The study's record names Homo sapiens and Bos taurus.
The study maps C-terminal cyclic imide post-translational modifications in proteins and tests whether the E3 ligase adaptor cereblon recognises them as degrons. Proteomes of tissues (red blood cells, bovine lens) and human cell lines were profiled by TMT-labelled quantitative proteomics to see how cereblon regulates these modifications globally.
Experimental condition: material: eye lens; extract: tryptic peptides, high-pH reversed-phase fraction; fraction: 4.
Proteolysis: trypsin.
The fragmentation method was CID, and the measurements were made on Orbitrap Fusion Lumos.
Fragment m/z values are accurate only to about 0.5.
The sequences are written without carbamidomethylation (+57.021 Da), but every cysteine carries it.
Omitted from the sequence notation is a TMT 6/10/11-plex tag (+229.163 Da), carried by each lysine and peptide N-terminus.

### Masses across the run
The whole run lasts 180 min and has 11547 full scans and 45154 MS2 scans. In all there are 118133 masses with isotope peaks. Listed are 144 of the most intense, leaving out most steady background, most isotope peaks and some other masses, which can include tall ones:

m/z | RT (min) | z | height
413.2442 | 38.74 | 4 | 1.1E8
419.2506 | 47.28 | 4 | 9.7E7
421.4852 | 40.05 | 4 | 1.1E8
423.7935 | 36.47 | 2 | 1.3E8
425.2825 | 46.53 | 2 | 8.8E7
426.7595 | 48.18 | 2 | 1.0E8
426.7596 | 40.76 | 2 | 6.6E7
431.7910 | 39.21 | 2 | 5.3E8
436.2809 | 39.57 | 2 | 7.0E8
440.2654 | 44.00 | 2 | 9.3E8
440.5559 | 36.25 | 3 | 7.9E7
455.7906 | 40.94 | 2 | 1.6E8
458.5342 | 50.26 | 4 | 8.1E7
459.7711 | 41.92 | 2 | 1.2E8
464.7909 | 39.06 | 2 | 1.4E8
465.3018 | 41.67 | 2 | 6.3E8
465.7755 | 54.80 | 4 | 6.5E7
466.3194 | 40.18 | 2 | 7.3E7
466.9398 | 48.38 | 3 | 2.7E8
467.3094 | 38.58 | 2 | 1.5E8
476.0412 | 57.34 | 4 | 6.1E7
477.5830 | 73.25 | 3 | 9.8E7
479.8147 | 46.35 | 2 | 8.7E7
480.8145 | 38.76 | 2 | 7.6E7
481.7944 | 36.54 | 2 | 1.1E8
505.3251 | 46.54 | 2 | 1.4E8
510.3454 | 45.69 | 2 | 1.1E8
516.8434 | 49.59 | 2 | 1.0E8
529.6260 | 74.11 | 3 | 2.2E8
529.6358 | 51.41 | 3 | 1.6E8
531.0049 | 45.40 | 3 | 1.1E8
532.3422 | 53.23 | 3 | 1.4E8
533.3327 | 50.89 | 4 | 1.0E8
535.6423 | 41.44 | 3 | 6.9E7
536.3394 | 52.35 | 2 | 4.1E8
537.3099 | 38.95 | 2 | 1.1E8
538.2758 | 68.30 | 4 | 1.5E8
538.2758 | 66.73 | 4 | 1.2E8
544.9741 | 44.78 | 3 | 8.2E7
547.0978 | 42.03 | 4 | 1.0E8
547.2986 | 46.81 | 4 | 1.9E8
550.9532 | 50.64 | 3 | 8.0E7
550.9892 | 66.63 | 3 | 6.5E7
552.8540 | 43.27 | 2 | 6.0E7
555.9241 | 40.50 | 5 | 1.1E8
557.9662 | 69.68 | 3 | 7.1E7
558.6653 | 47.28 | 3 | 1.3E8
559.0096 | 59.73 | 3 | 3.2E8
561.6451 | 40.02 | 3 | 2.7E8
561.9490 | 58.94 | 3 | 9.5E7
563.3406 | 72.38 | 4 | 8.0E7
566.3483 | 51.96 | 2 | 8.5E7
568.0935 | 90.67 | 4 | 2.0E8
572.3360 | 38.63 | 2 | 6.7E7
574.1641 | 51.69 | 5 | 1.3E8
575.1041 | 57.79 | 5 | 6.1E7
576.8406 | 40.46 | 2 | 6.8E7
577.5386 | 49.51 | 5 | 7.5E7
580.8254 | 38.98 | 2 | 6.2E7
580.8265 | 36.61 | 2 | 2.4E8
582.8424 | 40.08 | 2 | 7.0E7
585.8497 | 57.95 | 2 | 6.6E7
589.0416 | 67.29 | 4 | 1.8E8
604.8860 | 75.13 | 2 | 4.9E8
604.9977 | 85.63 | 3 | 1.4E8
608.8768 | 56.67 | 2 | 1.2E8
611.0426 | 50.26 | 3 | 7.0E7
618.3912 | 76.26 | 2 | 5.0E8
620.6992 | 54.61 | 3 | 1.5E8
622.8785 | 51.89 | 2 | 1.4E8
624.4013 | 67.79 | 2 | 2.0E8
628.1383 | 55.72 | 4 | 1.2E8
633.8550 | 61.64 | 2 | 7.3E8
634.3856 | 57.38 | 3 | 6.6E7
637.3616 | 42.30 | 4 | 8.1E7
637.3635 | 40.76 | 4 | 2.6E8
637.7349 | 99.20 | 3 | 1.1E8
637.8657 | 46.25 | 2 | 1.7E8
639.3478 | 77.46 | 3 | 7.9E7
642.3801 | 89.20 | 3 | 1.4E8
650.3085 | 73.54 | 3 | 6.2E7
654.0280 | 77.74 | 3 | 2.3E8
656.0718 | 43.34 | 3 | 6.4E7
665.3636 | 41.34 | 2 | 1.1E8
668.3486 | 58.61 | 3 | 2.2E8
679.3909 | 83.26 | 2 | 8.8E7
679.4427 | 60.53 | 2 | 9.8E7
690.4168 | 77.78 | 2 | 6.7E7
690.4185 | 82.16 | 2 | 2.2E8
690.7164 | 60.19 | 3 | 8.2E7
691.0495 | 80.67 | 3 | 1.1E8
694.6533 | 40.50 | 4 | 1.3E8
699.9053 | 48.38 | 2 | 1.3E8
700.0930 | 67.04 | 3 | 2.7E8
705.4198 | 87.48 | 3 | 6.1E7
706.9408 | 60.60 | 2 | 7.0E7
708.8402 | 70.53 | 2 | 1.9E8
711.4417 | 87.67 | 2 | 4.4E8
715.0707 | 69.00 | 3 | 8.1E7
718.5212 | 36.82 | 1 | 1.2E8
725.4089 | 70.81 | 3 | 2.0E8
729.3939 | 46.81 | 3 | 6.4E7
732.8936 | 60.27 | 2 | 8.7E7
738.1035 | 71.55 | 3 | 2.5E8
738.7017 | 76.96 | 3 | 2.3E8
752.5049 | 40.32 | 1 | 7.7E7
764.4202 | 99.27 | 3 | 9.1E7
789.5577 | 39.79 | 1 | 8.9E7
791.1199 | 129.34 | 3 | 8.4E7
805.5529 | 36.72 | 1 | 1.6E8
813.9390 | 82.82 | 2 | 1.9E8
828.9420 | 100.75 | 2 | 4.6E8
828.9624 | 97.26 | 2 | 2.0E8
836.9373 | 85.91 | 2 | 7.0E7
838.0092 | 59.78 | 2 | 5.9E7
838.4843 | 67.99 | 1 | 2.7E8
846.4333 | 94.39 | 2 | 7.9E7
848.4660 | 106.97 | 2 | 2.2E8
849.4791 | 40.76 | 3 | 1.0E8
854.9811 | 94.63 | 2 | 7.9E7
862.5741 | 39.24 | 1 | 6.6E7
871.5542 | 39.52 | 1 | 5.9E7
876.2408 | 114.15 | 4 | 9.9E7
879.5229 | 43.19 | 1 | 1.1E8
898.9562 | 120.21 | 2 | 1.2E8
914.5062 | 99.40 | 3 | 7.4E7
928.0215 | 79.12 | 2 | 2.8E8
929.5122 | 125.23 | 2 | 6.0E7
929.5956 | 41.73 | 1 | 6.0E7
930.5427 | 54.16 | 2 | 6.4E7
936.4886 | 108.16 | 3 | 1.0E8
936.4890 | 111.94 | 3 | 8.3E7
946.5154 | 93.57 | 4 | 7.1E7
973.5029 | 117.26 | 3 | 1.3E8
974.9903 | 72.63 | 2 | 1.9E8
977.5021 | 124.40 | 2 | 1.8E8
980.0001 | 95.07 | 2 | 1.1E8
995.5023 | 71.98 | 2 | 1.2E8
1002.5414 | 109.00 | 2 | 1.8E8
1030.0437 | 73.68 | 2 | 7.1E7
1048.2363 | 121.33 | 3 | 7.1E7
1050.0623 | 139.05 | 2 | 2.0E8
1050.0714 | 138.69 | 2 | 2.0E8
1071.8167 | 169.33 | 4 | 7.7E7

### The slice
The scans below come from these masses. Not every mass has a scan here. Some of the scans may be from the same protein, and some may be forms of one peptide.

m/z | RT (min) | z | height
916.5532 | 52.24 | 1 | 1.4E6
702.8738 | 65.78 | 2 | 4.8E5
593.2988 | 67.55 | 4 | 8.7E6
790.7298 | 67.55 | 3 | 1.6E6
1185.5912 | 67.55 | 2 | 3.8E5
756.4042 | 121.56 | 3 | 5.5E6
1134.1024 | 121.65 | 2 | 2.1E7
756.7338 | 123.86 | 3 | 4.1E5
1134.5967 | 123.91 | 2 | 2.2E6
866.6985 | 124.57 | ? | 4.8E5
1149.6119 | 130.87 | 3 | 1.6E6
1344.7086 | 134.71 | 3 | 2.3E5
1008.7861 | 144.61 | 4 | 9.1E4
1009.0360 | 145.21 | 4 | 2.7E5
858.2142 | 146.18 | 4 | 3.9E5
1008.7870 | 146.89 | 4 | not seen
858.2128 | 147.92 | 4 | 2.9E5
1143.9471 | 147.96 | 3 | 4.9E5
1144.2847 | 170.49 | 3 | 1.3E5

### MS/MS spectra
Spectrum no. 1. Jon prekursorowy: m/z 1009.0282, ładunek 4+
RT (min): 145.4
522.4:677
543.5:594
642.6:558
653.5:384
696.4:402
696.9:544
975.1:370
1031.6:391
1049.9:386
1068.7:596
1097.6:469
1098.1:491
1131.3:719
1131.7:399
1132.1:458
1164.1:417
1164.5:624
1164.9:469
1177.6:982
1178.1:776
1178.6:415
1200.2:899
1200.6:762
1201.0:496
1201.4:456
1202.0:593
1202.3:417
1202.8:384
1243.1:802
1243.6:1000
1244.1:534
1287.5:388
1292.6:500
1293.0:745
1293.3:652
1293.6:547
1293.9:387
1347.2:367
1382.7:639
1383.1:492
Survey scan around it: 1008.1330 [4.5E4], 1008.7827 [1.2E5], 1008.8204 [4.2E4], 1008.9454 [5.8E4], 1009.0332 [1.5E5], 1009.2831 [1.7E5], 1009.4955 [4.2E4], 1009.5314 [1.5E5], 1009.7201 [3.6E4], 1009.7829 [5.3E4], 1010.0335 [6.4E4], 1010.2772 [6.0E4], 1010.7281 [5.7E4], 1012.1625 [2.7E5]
Possible identities:
1. SIIVTSGPWVAFEQ[Deamidated]SNFRGEMFVLEKGEYPR (25%)
2. SIIVTSGPWVAFEQSN[Deamidated]FRGEMFVLEKGEYPR (20%)
3. SIIVTSGPWVAFEQSNFRGEMFVLEKGEYPR selected as M+1 (10%)
From: Beta-crystallin B1 (CRYBB1, P07318), if the peptide is right
Peak labels for the leading candidate: 543.5 [b3]; 642.6 [b4]; 1068.7 [y25³⁺]; 1164.5 [y28³⁺]; 1347.2 [y20²⁺]; 1382.7 [y21²⁺]

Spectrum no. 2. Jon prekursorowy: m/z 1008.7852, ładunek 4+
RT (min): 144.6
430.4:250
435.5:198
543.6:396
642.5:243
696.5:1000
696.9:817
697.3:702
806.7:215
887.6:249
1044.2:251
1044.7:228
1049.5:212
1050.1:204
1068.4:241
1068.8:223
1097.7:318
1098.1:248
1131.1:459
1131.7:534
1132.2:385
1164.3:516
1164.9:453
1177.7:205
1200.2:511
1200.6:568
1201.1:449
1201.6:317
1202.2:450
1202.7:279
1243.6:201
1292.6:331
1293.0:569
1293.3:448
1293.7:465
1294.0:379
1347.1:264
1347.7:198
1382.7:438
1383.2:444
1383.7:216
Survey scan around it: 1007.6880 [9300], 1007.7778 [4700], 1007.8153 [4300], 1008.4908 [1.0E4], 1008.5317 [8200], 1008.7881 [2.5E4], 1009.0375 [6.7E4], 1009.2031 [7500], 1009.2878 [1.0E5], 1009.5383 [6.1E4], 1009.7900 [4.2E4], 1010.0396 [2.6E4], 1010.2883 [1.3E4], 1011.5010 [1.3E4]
Possible identities:
1. SIIVTSGPWVAFEQSNFRGEMFVLEKGEYPR (90%)
From: Beta-crystallin B1 (CRYBB1, P07318)
Peak labels: 430.4 [b2]; 543.6 [b3]; 642.5 [b4]; 696.5 [y15³⁺]; 887.6 [b7]; 1044.2 [y15²⁺]; 1049.5 [y24³⁺]; 1068.4 [y25³⁺]; 1097.7 [y26³⁺]; 1131.1 [y27³⁺]; 1164.3 [y28³⁺]; 1347.1 [y20²⁺]; 1382.7 [y21²⁺]

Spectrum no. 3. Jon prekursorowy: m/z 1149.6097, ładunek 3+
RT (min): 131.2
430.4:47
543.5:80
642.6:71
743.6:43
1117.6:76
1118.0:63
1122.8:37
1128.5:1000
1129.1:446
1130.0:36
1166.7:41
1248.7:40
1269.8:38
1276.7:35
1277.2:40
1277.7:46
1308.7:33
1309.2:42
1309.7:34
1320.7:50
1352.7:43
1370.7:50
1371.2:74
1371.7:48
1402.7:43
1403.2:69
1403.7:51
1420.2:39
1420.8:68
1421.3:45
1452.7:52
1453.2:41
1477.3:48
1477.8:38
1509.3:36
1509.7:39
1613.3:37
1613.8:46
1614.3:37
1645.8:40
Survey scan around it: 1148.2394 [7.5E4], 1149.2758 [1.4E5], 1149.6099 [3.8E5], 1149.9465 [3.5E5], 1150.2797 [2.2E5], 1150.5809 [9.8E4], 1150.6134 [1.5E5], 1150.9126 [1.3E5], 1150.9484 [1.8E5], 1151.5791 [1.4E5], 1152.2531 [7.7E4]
Possible identities:
1. SIIVTSGPWVAFEQSN[Deamidated]FRGEM[Oxidation]FVLEK (35%)
2. SIIVTSGPWVAFEQ[Deamidated]SNFRGEM[Oxidation]FVLEK (15%)
3. SIIVTSGPWVAFEQSNFRGEM[Oxidation]FVLEK selected as M+1 (10%)
Deamidation and a 13C precursor both add about 1 Da.
From: Beta-crystallin B1 (CRYBB1, P07318), if the peptide is right
Peak labels for the leading candidate: 430.4 [b2]; 543.5 [b3]; 642.6 [b4]; 743.6 [b5]; 1122.8 [y7-H2O]; 1269.8 [b10]; 1309.2 [y20²⁺]; 1352.7 [y21²⁺]; 1403.2 [y22²⁺]; 1452.7 [y23²⁺]; 1509.3 [y24²⁺]

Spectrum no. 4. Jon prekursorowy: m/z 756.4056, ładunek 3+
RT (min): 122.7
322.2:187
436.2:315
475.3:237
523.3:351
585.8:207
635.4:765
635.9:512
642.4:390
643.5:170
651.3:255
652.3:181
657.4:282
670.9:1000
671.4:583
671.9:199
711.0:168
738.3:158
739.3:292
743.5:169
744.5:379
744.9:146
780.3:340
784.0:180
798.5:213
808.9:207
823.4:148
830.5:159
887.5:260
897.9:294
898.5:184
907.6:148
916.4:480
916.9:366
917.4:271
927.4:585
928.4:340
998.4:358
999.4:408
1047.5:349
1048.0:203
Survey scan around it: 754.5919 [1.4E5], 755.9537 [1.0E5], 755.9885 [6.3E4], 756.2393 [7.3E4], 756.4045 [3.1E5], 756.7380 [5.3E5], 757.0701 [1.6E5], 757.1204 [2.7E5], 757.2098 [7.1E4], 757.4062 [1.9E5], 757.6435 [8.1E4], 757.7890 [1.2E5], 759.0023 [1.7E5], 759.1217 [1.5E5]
Possible identities:
1. SIIVTSGPWVAFEQSNFR (99%)
From: Beta-crystallin B1 (CRYBB1, P07318)
Peak labels: 322.2 [y2]; 436.2 [y3]; 523.3 [y4]; 585.8 [b9²⁺]; 635.4 [b10²⁺]; 642.4 [b4 or y10²⁺]; 651.3 [y5]; 670.9 [b11²⁺]; 743.5 [b5]; 744.5 [b12²⁺]; 780.3 [y6]; 808.9 [b13²⁺]; 830.5 [b6]; 887.5 [b7]; 907.6 [b15-H2O²⁺]; 916.4 [b15²⁺]; 927.4 [y7]; 928.4 [y7+i]; 998.4 [y8]; 1047.5 [b17²⁺]

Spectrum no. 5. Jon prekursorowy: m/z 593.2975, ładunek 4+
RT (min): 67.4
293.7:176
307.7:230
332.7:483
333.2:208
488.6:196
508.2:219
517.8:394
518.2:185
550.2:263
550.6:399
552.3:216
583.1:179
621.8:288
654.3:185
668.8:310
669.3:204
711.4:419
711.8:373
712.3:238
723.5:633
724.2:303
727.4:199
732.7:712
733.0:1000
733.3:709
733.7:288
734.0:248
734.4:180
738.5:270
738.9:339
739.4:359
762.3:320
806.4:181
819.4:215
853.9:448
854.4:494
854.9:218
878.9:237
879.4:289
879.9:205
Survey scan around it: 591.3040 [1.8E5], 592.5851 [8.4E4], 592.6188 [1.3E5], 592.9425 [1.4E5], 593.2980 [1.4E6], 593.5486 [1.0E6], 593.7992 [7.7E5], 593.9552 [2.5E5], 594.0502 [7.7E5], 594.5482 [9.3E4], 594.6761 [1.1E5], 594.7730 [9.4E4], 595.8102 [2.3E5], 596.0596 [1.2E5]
Possible identities:
1. RVEFSGECLNLGDRGFER (99%)
From: Beta-crystallin B1 (CRYBB1, P07318)
Peak labels: 307.7 [b3²⁺]; 332.7 [y5²⁺]; 508.2 [y4]; 517.8 [b7²⁺]; 621.8 [b14³⁺]; 654.3 [b9²⁺]; 668.8 [y11²⁺]; 711.4 [b10²⁺]; 733.3 [y12²⁺]; 762.3 [y13²⁺]; 819.4 [y7-NH3]; 854.4 [b13²⁺]; 879.4 [y15²⁺]

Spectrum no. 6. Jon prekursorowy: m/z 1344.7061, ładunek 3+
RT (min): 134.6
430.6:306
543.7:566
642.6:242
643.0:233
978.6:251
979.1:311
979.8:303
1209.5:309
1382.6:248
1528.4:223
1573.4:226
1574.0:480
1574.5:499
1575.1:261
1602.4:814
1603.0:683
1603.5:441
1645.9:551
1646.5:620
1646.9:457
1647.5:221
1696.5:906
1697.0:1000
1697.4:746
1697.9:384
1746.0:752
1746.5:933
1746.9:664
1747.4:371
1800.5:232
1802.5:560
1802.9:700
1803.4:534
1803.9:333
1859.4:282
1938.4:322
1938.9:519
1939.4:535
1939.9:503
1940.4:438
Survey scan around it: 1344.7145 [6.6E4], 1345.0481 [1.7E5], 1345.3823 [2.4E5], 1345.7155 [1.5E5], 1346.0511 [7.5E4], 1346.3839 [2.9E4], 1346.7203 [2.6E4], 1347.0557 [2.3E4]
Same neutral mass as scan 2, in a different charge state, but 10 min earlier. Shared peaks include that scan's b2, b3, b4 and y21²⁺.
Possible identities:
1. SIIVTSGPWVAFEQSNFRGEMFVLEKGEYPR (60%)
From: Beta-crystallin B1 (CRYBB1, P07318), if the peptide is right
Peak labels: 430.6 [b2]; 543.7 [b3]; 642.6 [b4]; 979.1 [y6]; 1382.6 [y21²⁺]; 1573.4 [y24²⁺]

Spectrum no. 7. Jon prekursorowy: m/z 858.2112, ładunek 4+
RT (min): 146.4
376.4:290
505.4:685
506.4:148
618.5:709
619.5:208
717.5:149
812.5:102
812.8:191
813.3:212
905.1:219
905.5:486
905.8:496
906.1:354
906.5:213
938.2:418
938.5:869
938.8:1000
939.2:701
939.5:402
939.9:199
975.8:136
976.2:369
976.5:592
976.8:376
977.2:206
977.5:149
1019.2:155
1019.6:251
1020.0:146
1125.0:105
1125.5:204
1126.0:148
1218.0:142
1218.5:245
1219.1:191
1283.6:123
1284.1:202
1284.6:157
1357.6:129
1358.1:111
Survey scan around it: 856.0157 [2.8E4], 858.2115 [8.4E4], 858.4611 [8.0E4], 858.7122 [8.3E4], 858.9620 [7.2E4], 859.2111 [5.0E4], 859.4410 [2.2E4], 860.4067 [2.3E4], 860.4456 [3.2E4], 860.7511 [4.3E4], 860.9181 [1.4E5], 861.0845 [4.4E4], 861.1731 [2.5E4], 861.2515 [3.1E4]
Possible identities:
1. SIIVTSGPWVAFEQSNFRGEMFVLEK (90%)
From: Beta-crystallin B1 (CRYBB1, P07318)
Peak labels: 376.4 [y1]; 505.4 [y2]; 506.4 [y2+i]; 618.5 [y3]; 619.5 [y3+i]; 717.5 [y4]; 812.5 [b6-H2O]; 1125.5 [b18²⁺]; 1218.5 [b20²⁺]; 1284.1 [b21²⁺]; 1357.6 [b22²⁺]

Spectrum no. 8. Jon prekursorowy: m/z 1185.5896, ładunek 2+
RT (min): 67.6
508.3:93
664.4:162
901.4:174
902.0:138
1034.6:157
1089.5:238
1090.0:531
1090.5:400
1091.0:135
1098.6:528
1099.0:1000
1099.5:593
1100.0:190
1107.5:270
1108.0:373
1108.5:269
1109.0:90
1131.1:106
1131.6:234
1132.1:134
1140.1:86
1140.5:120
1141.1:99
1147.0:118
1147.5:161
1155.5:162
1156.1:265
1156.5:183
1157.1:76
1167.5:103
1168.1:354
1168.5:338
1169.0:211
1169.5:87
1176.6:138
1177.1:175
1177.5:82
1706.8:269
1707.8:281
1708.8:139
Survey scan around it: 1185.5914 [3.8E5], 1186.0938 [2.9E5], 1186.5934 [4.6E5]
Possible identities:
1. RVEFSGECLNLGDRGFER (90%)
From: Beta-crystallin B1 (CRYBB1, P07318)
Peak labels: 508.3 [y4]; 664.4 [y5]; 1034.6 [b7]; 1099.0 [b17²⁺]; 1706.8 [b13]; 1707.8 [b13+i]

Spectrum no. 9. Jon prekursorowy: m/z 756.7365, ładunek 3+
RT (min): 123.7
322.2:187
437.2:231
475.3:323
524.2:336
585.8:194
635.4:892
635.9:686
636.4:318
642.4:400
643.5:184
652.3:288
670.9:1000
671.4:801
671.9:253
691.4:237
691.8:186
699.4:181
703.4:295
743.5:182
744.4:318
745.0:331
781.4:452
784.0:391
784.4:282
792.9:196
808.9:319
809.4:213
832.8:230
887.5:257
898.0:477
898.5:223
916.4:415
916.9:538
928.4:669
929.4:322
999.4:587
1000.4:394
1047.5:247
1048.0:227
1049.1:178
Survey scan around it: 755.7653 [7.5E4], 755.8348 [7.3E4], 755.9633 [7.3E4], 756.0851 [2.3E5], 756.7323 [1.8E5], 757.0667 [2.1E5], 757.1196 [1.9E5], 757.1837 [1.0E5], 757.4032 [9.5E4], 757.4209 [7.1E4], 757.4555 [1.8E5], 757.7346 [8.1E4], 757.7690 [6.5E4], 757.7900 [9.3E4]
Relative to scan 4, the neutral mass is about 0.99 Da heavier. Recurring here: that scan's b7, b9²⁺, b10²⁺, b11²⁺, b12²⁺, b13²⁺, b17²⁺ and y2.
Possible identities:
1. SIIVTSGPWVAFEQSN[Deamidated]FR (90%)
From: Beta-crystallin B1 (CRYBB1, P07318)
Peak labels: 322.2 [y2]; 437.2 [y3]; 524.2 [y4]; 585.8 [b9²⁺]; 635.4 [b10²⁺]; 642.4 [b4]; 643.5 [b4+i]; 652.3 [y5]; 670.9 [b11²⁺]; 691.4 [y11²⁺]; 743.5 [b5]; 744.4 [b12²⁺]; 781.4 [y6]; 808.9 [b13²⁺]; 887.5 [b7]; 916.9 [b15²⁺]; 928.4 [y7]; 929.4 [y7+i]; 999.4 [y8]; 1000.4 [y8+i]; 1047.5 [b17²⁺]

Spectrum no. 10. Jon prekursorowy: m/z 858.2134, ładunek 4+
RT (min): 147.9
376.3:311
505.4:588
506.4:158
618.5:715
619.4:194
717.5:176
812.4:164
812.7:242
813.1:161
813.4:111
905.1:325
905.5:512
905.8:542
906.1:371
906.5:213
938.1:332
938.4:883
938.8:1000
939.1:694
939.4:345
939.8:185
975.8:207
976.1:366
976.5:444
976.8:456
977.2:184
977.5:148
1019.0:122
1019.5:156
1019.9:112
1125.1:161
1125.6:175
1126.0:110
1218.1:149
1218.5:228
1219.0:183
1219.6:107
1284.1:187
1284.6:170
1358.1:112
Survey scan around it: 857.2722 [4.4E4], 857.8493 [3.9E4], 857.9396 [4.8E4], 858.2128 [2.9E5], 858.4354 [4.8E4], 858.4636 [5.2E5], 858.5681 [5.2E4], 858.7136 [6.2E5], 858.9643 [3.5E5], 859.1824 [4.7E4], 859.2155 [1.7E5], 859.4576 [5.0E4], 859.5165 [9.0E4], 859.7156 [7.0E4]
The same precursor as scan 7, but 2 min later. Shared peaks include that scan's b18²⁺, b20²⁺, b21²⁺, y1, y2, y3 and y4.
Possible identities:
1. SIIVTSGPWVAFEQSNFRGEMFVLEK (90%)
From: Beta-crystallin B1 (CRYBB1, P07318)
Peak labels: 376.3 [y1]; 505.4 [y2]; 506.4 [y2+i]; 618.5 [y3]; 619.4 [y3+i]; 717.5 [y4]; 1125.1 [b18²⁺]; 1218.5 [b20²⁺]; 1284.1 [b21²⁺]

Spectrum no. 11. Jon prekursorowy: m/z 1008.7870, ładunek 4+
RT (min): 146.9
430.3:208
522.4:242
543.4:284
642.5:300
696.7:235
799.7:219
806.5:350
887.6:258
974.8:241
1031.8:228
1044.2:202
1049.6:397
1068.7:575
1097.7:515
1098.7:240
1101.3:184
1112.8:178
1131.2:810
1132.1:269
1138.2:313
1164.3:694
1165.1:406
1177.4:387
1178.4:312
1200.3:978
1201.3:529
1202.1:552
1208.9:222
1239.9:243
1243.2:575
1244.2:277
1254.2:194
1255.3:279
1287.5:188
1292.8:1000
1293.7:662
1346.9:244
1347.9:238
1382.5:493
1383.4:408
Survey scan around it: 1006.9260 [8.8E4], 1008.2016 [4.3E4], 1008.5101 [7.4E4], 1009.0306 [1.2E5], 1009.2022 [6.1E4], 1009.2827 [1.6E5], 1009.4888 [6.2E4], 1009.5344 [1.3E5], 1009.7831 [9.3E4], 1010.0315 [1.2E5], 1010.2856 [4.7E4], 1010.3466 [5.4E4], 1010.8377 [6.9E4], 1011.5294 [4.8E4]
Same precursor as scan 2, but 2 min later. The peaks in common include scan 2's y15²⁺, y15³⁺, y20²⁺, y21²⁺, y24³⁺, y26³⁺, y27³⁺ and y28³⁺.
Possible identities:
1. SIIVTSGPWVAFEQSNFRGEMFVLEKGEYPR (90%)
From: Beta-crystallin B1 (CRYBB1, P07318)
Peak labels: 430.3 [b2]; 543.4 [b3]; 642.5 [b4]; 696.7 [y15³⁺]; 799.7 [y11²⁺]; 806.5 [y18³⁺]; 887.6 [b7]; 1044.2 [y15²⁺]; 1049.6 [y24³⁺]; 1097.7 [y26³⁺]; 1101.3 [y16²⁺]; 1131.2 [y27³⁺]; 1138.2 [b26³⁺]; 1164.3 [y28³⁺]; 1200.3 [b28³⁺]; 1208.9 [y18²⁺]; 1346.9 [y20²⁺]; 1382.5 [y21²⁺]

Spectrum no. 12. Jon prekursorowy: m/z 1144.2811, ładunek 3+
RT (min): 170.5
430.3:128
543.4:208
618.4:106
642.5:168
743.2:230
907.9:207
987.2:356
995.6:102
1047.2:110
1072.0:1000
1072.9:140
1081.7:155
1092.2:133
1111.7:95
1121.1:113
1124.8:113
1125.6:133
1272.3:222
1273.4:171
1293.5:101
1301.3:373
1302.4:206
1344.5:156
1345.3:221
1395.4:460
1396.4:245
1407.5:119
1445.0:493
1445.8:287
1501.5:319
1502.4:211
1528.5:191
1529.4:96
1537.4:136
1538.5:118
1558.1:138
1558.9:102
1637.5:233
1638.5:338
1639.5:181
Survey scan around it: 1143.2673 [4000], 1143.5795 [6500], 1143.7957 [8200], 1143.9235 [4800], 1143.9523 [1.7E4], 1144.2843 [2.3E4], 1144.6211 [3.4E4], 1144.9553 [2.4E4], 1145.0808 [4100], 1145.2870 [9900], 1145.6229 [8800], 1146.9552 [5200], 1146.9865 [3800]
Possible identities:
1. SIIVTSGPWVAFEQ[Deamidated]SNFRGEMFVLEK (50%)
2. SIIVTSGPWVAFEQSN[Deamidated]FRGEMFVLEK (30%)
Same sequence; the site is what is uncertain.
From: Beta-crystallin B1 (CRYBB1, P07318), if the peptide is right
Peak labels for the leading candidate: 430.3 [b2]; 543.4 [b3]; 618.4 [y3]; 642.5 [b4]; 743.2 [y10²⁺ or b5]; 907.9 [y13²⁺ or b15-H2O²⁺]; 995.6 [y6]; 1081.7 [y16²⁺]; 1124.8 [y7]; 1125.6 [b18²⁺]; 1301.3 [y20²⁺]; 1395.4 [y22²⁺]; 1407.5 [b23²⁺]; 1445.0 [y23²⁺]; 1501.5 [y24²⁺]; 1528.5 [b25²⁺]; 1558.1 [y25²⁺]

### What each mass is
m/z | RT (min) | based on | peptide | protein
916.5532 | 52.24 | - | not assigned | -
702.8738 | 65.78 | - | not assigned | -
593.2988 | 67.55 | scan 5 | RVEFSGECLNLGDRGFER | CRYBB1
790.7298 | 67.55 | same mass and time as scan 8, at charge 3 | RVEFSGECLNLGDRGFER | CRYBB1
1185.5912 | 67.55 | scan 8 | RVEFSGECLNLGDRGFER | CRYBB1
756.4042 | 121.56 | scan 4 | SIIVTSGPWVAFEQSNFR | CRYBB1
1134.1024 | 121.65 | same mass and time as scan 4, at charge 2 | SIIVTSGPWVAFEQSNFR | CRYBB1
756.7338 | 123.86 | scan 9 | SIIVTSGPWVAFEQSN[Deamidated]FR | CRYBB1
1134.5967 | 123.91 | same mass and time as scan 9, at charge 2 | SIIVTSGPWVAFEQSN[Deamidated]FR | CRYBB1
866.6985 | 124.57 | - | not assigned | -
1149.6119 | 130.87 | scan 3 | SIIVTSGPWVAFEQSN[Deamidated]FRGEM[Oxidation]FVLEK (only a guess) | CRYBB1, if the peptide is right
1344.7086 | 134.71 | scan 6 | SIIVTSGPWVAFEQSNFRGEMFVLEKGEYPR (uncertain) | CRYBB1, if the peptide is right
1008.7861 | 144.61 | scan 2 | SIIVTSGPWVAFEQSNFRGEMFVLEKGEYPR | CRYBB1
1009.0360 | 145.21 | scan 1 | SIIVTSGPWVAFEQ[Deamidated]SNFRGEMFVLEKGEYPR (only a guess) | CRYBB1, if the peptide is right
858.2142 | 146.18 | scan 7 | SIIVTSGPWVAFEQSNFRGEMFVLEK | CRYBB1
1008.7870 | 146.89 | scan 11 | SIIVTSGPWVAFEQSNFRGEMFVLEKGEYPR | CRYBB1
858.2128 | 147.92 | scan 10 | SIIVTSGPWVAFEQSNFRGEMFVLEK | CRYBB1
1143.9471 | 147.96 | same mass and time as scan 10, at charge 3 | SIIVTSGPWVAFEQSNFRGEMFVLEK | CRYBB1
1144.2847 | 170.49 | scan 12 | SIIVTSGPWVAFEQ[Deamidated]SNFRGEMFVLEK (only a guess) | CRYBB1, if the peptide is right

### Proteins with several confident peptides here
- Scans 2, 4, 5, 7, 8, 9, 10 and 11: 4 peptides of Beta-crystallin B1 (CRYBB1, P07318). These scans cover residues 74-91 and 94-124 of its 253 residues. Scans 1, 3, 6 and 12 may belong here too.